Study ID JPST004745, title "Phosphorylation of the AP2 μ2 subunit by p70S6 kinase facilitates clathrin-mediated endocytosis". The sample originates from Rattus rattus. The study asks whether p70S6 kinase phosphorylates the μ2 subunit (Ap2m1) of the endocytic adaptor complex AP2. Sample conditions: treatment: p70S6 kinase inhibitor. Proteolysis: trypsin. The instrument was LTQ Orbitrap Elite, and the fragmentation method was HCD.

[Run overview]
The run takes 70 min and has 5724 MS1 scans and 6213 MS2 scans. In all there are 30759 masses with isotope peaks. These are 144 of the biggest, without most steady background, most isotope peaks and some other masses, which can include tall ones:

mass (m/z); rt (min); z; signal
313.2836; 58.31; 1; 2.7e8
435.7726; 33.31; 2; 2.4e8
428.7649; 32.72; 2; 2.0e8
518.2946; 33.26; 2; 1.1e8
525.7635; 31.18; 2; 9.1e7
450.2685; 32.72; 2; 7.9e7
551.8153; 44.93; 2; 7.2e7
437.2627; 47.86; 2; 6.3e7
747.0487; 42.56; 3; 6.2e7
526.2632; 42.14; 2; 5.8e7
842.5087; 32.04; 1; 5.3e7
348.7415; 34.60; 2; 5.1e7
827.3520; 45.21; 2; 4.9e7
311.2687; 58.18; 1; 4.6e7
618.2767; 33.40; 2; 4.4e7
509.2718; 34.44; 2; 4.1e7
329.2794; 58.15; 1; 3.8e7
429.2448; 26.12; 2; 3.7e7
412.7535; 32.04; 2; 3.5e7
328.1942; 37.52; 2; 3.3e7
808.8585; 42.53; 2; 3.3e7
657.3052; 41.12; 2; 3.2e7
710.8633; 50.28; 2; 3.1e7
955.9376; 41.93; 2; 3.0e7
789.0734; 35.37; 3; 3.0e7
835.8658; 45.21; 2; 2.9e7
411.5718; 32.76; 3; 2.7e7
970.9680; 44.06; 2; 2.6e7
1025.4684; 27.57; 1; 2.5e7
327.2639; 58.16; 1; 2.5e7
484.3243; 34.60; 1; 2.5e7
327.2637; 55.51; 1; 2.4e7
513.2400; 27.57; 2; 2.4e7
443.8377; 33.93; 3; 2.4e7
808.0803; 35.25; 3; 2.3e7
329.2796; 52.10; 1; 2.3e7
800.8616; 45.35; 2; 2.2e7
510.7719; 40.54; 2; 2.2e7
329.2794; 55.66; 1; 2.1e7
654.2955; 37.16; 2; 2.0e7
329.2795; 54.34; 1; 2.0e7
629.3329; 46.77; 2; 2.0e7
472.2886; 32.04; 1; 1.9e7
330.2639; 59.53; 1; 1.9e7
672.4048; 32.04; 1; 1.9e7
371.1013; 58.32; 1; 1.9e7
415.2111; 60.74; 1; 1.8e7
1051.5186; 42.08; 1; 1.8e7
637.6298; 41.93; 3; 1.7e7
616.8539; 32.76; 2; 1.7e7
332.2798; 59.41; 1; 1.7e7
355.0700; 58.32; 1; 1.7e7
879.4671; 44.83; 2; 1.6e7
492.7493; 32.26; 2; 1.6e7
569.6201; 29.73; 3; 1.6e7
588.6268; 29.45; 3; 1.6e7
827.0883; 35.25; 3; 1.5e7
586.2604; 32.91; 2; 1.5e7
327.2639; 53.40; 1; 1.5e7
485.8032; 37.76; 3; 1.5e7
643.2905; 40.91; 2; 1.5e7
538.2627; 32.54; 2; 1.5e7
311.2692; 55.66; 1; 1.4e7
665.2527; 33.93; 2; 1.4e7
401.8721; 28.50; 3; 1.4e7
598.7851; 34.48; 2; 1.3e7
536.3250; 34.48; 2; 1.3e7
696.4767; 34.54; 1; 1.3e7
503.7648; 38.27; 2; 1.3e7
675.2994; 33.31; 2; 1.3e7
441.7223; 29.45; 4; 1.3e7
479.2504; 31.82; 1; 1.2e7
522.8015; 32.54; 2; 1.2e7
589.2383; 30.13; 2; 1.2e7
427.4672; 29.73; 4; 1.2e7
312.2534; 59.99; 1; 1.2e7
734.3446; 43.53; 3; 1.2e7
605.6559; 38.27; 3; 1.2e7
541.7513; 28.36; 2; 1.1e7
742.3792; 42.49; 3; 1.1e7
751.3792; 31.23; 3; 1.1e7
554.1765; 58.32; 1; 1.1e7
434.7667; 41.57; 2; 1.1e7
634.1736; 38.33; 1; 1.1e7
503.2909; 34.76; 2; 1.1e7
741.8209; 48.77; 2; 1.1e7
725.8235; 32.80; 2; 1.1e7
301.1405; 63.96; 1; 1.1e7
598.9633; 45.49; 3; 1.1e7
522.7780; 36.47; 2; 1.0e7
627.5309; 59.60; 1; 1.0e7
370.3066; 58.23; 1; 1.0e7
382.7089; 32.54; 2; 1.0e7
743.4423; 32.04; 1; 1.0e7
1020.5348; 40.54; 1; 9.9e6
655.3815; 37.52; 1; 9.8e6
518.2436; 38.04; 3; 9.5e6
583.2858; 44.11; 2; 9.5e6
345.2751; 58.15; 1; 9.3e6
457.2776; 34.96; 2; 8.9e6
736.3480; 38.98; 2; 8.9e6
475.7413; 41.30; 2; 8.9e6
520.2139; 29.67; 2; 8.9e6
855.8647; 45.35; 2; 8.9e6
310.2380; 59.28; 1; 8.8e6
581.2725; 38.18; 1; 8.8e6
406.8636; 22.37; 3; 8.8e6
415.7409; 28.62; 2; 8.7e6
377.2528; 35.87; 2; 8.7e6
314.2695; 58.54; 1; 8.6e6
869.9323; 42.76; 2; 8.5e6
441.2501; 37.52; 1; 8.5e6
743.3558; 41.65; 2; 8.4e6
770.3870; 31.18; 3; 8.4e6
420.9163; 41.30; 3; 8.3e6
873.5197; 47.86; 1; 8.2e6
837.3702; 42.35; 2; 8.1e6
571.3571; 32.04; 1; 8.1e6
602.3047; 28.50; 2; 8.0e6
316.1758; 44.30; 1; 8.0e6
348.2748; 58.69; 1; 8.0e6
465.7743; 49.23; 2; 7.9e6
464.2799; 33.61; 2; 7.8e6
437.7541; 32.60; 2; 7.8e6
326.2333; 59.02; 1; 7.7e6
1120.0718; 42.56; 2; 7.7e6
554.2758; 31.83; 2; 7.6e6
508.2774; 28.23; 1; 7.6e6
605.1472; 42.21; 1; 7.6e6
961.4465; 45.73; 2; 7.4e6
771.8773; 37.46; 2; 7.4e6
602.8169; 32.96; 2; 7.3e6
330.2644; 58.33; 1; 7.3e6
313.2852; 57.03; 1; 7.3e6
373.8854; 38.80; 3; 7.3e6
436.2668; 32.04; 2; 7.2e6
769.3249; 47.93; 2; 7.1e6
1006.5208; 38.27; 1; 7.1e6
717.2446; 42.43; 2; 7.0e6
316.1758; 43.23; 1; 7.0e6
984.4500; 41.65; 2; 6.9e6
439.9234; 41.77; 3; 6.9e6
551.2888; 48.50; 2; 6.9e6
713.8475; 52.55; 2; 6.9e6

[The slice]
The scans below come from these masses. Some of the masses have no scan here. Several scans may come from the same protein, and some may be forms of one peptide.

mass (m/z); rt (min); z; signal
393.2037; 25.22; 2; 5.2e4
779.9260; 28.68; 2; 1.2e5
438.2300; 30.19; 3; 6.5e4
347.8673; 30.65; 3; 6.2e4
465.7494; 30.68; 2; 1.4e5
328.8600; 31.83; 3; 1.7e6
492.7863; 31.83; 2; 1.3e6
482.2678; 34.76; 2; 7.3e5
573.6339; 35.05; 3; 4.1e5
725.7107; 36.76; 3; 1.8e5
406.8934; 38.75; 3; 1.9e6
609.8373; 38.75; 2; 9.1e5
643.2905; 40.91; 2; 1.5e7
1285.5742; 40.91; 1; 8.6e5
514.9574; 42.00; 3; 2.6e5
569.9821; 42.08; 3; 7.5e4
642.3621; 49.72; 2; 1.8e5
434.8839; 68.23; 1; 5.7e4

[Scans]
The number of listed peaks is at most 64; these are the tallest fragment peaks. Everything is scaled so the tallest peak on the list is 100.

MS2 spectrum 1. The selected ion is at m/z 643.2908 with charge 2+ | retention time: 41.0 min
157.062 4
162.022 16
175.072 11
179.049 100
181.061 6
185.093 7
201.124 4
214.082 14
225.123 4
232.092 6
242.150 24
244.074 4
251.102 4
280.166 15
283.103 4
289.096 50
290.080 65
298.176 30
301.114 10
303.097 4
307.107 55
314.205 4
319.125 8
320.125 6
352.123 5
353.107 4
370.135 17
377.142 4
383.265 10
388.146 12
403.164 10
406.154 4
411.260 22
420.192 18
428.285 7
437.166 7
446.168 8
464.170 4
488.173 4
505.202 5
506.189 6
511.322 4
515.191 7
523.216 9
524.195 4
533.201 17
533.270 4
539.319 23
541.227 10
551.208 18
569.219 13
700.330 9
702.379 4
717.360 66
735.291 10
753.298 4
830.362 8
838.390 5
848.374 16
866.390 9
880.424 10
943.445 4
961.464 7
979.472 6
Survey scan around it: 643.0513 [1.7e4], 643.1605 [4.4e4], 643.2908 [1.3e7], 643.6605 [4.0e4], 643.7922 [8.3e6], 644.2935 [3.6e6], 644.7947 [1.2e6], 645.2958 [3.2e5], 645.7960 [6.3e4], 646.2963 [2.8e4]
Hits:
#1 SSGSSYPSLLQC[+57.0215]: secure
From: Trypsin (P00761, Sus scrofa), a common contaminant
Interpreted peaks:
b(2)-H2O: 157.06
b(2): 175.07
y(1): 179.05
int. PS: 185.09
int. SL: 201.12
b(3)-H2O: 214.08
b(3): 232.09
int. LQ: 242.15
int. SY: 251.10
int. PSL-H2O: 280.17
y(2)-H2O: 289.10
y(2)-NH3: 290.08
int. PSL: 298.18
b(4)-H2O: 301.11
y(2): 307.11
int. SLL: 314.21
b(4): 319.13
b(5)-H2O: 388.15
y(3)-NH3: 403.16
b(5): 406.15
int. PSLL: 411.26
y(3): 420.19
y(4): 533.27
int. PSLLQ: 539.32
a(6): 541.23
b(6)-H2O: 551.21
b(6): 569.22
y(6)-NH3: 700.33
y(6): 717.36
b(8)-H2O: 735.29
b(8): 753.30
a(9): 838.39
b(9)-H2O: 848.37
b(9): 866.39
y(7): 880.42
b(10)-H2O: 961.46
b(10): 979.47

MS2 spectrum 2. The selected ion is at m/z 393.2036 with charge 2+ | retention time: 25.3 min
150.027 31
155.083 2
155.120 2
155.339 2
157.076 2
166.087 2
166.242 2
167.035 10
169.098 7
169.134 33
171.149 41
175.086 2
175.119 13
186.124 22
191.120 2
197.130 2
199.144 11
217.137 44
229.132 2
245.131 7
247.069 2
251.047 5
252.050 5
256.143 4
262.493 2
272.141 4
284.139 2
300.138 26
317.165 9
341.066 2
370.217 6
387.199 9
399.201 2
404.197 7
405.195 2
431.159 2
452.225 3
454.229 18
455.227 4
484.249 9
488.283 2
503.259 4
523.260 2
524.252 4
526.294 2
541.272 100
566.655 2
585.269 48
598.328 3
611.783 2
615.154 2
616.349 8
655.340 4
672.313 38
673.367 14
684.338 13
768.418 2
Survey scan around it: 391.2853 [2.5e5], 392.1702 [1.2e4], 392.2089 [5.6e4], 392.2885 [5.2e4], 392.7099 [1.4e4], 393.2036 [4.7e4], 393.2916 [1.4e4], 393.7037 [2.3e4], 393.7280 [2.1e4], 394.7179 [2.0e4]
Hits:
#1 IMGPPDR: secure
From: Far upstream element-binding protein 2 (Khsrp, Q99PF5, Rattus norvegicus)
Interpreted peaks:
y(1): 175.12
a(2): 217.14
b(2): 245.13
b(3)-H2O: 284.14
y(3): 387.20
b(4): 399.20
y(4): 484.25
y(5)-H2O: 523.26
y(5)-NH3: 524.25
y(5): 541.27
y(6): 672.31

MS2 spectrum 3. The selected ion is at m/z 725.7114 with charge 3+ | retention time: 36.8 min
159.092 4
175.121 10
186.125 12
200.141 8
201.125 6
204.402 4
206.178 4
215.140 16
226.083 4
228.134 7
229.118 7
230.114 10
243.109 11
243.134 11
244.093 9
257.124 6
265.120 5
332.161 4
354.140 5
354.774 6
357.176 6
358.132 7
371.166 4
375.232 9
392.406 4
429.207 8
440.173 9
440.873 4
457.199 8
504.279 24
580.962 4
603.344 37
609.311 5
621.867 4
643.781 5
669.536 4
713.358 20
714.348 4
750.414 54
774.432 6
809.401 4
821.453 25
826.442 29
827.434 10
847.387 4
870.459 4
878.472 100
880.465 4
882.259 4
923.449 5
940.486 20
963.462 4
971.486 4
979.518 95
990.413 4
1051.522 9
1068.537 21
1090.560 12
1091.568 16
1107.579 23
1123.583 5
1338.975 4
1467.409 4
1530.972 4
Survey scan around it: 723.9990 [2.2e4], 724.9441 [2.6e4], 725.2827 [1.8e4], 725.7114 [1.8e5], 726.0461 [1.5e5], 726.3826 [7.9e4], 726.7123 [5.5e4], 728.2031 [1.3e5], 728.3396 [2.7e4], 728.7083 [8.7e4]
Hits:
#1 GGENVK[+57.0215]AINQQTGAFVEISR: favoured
From: Far upstream element-binding protein 2 (Khsrp, Q99PF5, Rattus norvegicus), if the peptide is right
Interpreted peaks:
y(1): 175.12
int. IN-CO: 200.14
int. IS: 201.13
int. EI-CO: 215.14
b(3)-H2O: 226.08
int. IN: 228.13
int. VE: 229.12
int. QT: 230.11
int. NQ: 243.11
int. EI: 243.13
b(3): 244.09
int. QQ: 257.12
b(7) 2+: 357.18
b(4): 358.13
int. NQQ: 371.17
y(3): 375.23
a(5): 429.21
b(5)-NH3: 440.17
b(5): 457.20
y(4): 504.28
y(5): 603.34
y(11)-H2O 2+: 609.31
b(7): 713.36
y(6): 750.41
b(8)-NH3: 809.40
y(7): 821.45
b(8): 826.44
b(16)-H2O 2+: 827.43
y(8): 878.47
b(9)-NH3: 923.45
b(9): 940.49
y(9): 979.52
b(10)-NH3: 1051.52
b(10): 1068.54
y(10)-NH3: 1090.56
y(10)-NH3 iso1: 1091.57
y(10): 1107.58

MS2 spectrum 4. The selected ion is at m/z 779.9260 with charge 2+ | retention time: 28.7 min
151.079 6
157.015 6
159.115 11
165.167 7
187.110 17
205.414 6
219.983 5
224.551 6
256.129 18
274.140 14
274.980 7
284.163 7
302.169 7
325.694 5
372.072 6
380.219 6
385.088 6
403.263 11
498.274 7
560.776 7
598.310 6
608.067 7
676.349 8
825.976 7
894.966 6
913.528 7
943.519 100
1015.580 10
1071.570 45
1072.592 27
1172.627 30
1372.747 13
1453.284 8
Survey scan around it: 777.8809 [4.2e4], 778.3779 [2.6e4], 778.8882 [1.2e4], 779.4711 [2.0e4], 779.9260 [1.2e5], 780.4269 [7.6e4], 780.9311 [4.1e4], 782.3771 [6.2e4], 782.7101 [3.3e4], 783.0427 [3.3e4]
Hits:
#1 SVSLTGAPESVQK[+57.0215]AK: outside chance
From: Far upstream element-binding protein 2 (Khsrp, Q99PF5, Rattus norvegicus), if the peptide is right
Interpreted peaks:
a(2): 159.12
b(2): 187.11
b(3)-H2O: 256.13
b(3): 274.14
int. SLT-H2O: 284.16
int. SLT: 302.17
y(3): 403.26
b(7)-H2O: 598.31
y(8): 943.52
y(10): 1071.57
y(11): 1172.63
y(13): 1372.75

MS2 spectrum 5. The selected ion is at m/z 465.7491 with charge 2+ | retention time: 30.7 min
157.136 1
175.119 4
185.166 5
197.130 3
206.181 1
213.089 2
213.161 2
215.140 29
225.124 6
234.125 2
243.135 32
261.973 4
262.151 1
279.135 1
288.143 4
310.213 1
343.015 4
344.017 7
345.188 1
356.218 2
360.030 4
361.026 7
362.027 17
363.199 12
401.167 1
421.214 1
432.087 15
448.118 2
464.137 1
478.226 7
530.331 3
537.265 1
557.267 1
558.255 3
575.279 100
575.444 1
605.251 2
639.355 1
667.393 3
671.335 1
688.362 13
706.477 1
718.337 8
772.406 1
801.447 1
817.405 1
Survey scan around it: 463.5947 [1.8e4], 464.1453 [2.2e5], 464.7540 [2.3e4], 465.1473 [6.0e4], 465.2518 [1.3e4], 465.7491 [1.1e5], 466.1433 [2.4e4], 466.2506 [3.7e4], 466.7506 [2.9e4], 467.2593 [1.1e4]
Hits:
#1 ELLPDTSR: secure
From: Nuclear cap-binding protein subunit 3 (Ncbp3, D3ZXL5, Rattus norvegicus)
Interpreted peaks:
y(1): 175.12
int. PD: 213.09
a(2): 215.14
b(2)-H2O: 225.12
b(2): 243.14
y(2): 262.15
y(5)-H2O 2+: 279.14
y(5) 2+: 288.14
y(3)-H2O: 345.19
b(3): 356.22
y(3): 363.20
int. PDTS: 401.17
y(4): 478.23
y(5)-H2O: 557.27
y(5)-NH3: 558.26
y(5): 575.28
y(6)-NH3: 671.34
y(6): 688.36
y(7): 801.45

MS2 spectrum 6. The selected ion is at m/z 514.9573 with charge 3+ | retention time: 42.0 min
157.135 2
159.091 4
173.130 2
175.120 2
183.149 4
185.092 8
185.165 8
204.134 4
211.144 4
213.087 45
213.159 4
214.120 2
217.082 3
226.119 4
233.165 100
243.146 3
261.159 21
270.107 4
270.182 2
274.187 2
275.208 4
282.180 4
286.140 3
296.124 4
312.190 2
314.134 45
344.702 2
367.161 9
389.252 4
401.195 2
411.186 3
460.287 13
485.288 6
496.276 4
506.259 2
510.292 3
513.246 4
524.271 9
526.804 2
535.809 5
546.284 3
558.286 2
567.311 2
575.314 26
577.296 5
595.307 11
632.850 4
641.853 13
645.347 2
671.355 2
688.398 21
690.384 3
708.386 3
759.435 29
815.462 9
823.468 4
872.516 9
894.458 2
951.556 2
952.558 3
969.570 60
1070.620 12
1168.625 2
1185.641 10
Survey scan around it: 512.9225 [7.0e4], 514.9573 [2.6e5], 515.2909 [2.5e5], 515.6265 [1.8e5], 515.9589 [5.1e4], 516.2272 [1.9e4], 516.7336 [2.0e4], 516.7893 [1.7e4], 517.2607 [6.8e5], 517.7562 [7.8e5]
Hits:
#1 LFPDAP[+15.9949]LALEANKK: outside chance
From: Interleukin enhancer-binding factor 3 (Ilf3, Q9JIL3, Rattus norvegicus), if the peptide is right
Interpreted peaks:
a(2): 233.17
b(2)-H2O: 243.15
b(2): 261.16
y(2): 275.21
y(3): 389.25
y(4): 460.29
y(10)-H2O 2+: 526.80
y(10) 2+: 535.81
y(12)-H2O 2+: 632.85
y(12) 2+: 641.85
y(10): 1070.62
y(11)-NH3: 1168.63
y(11): 1185.64

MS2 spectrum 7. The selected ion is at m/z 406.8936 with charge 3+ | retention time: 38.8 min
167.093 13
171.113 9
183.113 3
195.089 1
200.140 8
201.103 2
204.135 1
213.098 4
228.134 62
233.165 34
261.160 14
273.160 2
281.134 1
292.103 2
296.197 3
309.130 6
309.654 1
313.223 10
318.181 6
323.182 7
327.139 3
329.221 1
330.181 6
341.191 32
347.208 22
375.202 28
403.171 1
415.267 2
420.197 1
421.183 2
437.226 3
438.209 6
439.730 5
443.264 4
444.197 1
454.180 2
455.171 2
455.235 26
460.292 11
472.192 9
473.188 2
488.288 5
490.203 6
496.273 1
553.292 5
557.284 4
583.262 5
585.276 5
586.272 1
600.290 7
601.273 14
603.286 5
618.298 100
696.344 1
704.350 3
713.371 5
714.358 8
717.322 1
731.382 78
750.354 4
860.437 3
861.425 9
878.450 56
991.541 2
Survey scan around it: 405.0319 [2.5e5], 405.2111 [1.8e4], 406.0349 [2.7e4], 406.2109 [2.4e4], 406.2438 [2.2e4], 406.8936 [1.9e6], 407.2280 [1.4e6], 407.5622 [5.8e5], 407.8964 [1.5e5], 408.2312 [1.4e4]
Hits:
#1 QVLFLEWQR: probable
From: Hexosyltransferase (B3gnt3, A0ABK0LB36, Rattus norvegicus)
Interpreted peaks:
a(2): 200.14
b(2): 228.13
int. LF-CO: 233.17
int. LF: 261.16
y(4) 2+: 309.65
a(3): 313.22
y(6) 2+: 439.73
a(4): 460.29
b(4): 488.29
y(7) 2+: 496.27
y(4)-H2O: 600.29
y(4)-NH3: 601.27
y(4): 618.30
y(5)-H2O: 713.37
y(5)-NH3: 714.36
y(5): 731.38
y(6)-H2O: 860.44
y(6)-NH3: 861.43
y(6): 878.45
y(7): 991.54

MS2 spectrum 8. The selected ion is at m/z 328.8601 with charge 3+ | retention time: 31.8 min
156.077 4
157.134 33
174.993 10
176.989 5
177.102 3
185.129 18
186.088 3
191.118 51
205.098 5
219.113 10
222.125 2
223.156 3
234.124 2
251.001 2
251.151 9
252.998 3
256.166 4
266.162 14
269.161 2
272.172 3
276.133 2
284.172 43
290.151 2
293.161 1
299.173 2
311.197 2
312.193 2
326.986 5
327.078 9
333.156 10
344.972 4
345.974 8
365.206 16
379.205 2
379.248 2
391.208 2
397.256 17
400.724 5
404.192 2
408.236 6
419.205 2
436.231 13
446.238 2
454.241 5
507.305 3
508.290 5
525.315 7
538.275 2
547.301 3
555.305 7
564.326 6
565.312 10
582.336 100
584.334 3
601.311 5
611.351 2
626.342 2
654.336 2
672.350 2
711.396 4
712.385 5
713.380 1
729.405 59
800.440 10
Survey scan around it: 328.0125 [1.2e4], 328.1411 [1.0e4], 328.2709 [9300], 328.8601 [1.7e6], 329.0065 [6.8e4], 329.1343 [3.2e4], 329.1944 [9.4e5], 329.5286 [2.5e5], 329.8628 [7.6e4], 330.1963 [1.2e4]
Hits:
#1 LAAFGQLHK: secure
From: Interleukin enhancer-binding factor 3 (Ilf3, Q9JIL3, Rattus norvegicus)
Interpreted peaks:
a(2): 157.13
int. FG-CO: 177.10
b(2): 185.13
int. GQ: 186.09
int. AF-CO: 191.12
int. FG: 205.10
int. AF: 219.11
int. LH-CO: 223.16
int. LH: 251.15
b(3): 256.17
y(2)-H2O: 266.16
int. AFG: 276.13
y(2): 284.17
int. AAF: 290.15
int. GQL: 299.17
int. FGQ: 333.16
y(6) 2+: 365.21
y(3)-H2O: 379.25
y(3): 397.26
y(7) 2+: 400.72
int. AFGQ: 404.19
int. GQLH: 436.23
int. FGQL: 446.24
y(4)-H2O: 507.31
y(4)-NH3: 508.29
y(4): 525.32
y(5)-NH3: 565.31
y(5): 582.34
y(6): 729.41
y(7): 800.44

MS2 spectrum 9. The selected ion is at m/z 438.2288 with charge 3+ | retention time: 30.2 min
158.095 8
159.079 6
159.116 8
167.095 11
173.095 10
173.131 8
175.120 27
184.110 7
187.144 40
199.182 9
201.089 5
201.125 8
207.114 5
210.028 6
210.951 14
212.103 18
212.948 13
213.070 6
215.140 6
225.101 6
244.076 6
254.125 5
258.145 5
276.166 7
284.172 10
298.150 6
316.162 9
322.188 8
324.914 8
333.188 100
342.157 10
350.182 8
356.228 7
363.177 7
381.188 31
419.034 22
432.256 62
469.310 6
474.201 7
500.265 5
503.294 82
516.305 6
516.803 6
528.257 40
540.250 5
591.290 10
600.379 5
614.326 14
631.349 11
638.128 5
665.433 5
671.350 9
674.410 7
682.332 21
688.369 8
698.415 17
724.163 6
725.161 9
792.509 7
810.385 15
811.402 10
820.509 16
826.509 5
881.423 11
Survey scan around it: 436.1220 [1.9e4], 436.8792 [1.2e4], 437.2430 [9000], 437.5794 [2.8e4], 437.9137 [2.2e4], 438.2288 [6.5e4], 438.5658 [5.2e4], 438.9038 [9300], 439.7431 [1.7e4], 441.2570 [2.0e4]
Hits:
#1 SVH[+57.0215]FPGQAVGTR: outside chance
#2 [+57.0215]-SVHFPGQAVGTR: outside chance
These differ only in where the modification sits.
From: Glutamine--fructose-6-phosphate aminotransferase [isomerizing] 1 (Gfpt1, P82808, Rattus norvegicus), if the peptide is right
Interpreted peaks, assuming the first:
y(1)-NH3: 158.10
a(2): 159.12
y(3) 2+: 167.10
y(1): 175.12
int. VGT: 258.15
y(2): 276.17
y(3)-NH3: 316.16
y(3): 333.19
int. H[+57.0215]F: 342.16
b(3)-H2O: 363.18
b(3): 381.19
y(4): 432.26
a(4): 500.27
y(5): 503.29
b(4): 528.26
y(6)-NH3: 614.33
y(6): 631.35
y(7)-NH3: 671.35
b(6): 682.33
y(7): 688.37
b(7): 810.39
b(8): 881.42

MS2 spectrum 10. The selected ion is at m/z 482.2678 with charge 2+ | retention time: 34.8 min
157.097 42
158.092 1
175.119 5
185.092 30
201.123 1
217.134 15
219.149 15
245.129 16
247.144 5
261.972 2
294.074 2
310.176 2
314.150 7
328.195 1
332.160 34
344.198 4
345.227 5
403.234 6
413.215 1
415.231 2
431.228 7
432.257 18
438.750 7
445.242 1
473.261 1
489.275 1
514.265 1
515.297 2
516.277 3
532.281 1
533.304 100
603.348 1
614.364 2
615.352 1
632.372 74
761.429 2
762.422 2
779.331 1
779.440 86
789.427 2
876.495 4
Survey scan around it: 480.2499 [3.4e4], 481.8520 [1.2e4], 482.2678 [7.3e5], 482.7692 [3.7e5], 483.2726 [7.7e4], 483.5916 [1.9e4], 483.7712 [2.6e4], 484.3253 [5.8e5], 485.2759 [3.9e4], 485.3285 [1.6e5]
Hits:
#1 SPFLSEKR: secure
From: Teneurin transmembrane protein 1 (Tenm1, A0ABK0LR19, Rattus norvegicus)
Interpreted peaks:
a(2): 157.10
y(1)-NH3: 158.09
y(1): 175.12
b(2): 185.09
int. LS: 201.12
int. PF-CO: 217.13
int. PF: 245.13
b(3)-H2O: 314.15
b(3): 332.16
y(3)-NH3: 415.23
y(3): 432.26
y(7) 2+: 438.75
b(4): 445.24
precursor-H2O 2+: 473.26
b(5)-H2O: 514.27
b(5): 532.28
y(5)-H2O: 614.36
y(5)-NH3: 615.35
y(5): 632.37
y(6)-H2O: 761.43
y(6)-NH3: 762.42
y(6): 779.44
y(7): 876.50

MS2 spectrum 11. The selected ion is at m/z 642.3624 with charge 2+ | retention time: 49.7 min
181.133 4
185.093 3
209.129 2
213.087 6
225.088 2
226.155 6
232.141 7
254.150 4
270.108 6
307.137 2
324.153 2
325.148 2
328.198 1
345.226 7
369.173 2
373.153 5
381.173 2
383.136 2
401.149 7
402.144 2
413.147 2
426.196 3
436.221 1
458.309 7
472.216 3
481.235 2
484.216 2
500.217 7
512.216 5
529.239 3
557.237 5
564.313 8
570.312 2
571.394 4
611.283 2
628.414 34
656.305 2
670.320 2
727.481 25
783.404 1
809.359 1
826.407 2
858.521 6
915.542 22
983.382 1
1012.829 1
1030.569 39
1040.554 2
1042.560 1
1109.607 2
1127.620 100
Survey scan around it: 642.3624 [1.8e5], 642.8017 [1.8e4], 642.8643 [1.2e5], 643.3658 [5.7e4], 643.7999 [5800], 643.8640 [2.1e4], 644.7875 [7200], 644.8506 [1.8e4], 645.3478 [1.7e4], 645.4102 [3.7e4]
Hits:
#1 [+57.0215]-VPDGMVGLIIGR: probable
From: Far upstream element-binding protein 2 (Khsrp, Q99PF5, Rattus norvegicus)
Interpreted peaks:
int. PD-CO: 185.09
int. PD: 213.09
a(2): 226.16
y(2): 232.14
b(2): 254.15
int. PDG: 270.11
y(3)-NH3: 328.20
y(3): 345.23
b(3): 369.17
int. PDGM: 401.15
b(4): 426.20
y(4): 458.31
int. PDGMV: 500.22
a(5): 529.24
b(5): 557.24
y(11) 2+: 564.31
y(5): 571.39
y(6): 628.41
b(6): 656.31
y(7): 727.48
b(8): 826.41
y(8): 858.52
y(9): 915.54
y(10): 1030.57
b(11): 1109.61
y(11): 1127.62

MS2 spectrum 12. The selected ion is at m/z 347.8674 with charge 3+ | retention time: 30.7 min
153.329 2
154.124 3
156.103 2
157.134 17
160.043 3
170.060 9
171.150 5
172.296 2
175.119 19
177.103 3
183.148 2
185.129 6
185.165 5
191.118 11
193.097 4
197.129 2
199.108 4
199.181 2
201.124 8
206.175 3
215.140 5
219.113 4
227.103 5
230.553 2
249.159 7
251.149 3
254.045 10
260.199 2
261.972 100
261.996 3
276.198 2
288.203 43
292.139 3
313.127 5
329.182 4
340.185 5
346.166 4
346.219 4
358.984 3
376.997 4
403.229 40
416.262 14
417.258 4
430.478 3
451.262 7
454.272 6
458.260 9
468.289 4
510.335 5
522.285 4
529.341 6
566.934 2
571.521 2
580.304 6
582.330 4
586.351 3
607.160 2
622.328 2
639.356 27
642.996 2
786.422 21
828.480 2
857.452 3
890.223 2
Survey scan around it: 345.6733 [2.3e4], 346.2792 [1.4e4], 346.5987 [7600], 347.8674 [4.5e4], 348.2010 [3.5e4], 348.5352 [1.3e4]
Relative to scan 8, this peptide measures about 57.02 Da heavier. Shared peaks include scan 8's b(2). Shifted by that mass: scan 8's y(3) to 454.27, y(4) to 582.33, y(5) to 639.36, y(6) to 786.42, y(7) to 857.45.
Hits:
#1 LAAFGQLH[+57.0215]K: uncertain
From: Interleukin enhancer-binding factor 3 (Ilf3, Q9JIL3, Rattus norvegicus), if the peptide is right
Interpreted peaks:
a(2): 157.13
b(2): 185.13
b(4): 403.23
y(3): 454.27
y(4): 582.33
y(5)-NH3: 622.33
y(5): 639.36
y(6): 786.42
y(7): 857.45

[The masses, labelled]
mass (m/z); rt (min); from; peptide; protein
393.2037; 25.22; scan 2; IMGPPDR; Khsrp
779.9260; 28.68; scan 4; SVSLTGAPESVQK[+57.0215]AK (only a guess); Khsrp, if the peptide is right
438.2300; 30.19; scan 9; SVH[+57.0215]FPGQAVGTR (only a guess); Gfpt1, if the peptide is right
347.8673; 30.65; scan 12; LAAFGQLH[+57.0215]K (uncertain); Ilf3, if the peptide is right
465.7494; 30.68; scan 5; ELLPDTSR; Ncbp3
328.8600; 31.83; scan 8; LAAFGQLHK; Ilf3
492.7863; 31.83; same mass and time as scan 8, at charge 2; LAAFGQLHK; Ilf3
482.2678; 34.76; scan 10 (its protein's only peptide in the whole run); SPFLSEKR; Tenm1 (rests on one peptide)
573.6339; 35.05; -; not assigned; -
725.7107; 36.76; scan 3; GGENVK[+57.0215]AINQQTGAFVEISR (uncertain); Khsrp, if the peptide is right
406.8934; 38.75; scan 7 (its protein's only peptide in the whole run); QVLFLEWQR; B3gnt3 (rests on one peptide)
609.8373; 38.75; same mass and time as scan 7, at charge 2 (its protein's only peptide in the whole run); QVLFLEWQR; B3gnt3 (rests on one peptide)
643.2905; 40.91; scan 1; SSGSSYPSLLQC[+57.0215]; Trypsin (P00761) of Sus scrofa, a contaminant
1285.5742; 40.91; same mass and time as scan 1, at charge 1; SSGSSYPSLLQC[+57.0215]; Trypsin (P00761) of Sus scrofa, a contaminant
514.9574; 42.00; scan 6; LFPDAP[+15.9949]LALEANKK (only a guess); Ilf3, if the peptide is right
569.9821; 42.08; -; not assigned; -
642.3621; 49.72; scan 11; [+57.0215]-VPDGMVGLIIGR; Khsrp
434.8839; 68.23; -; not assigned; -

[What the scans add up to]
- Scans 2 and 11: 2 peptides of Far upstream element-binding protein 2 (Khsrp, Q99PF5, Rattus norvegicus). These scans cover residues 152-163 and 373-379 of its 721 residues. Scans 3 and 4 may belong here too.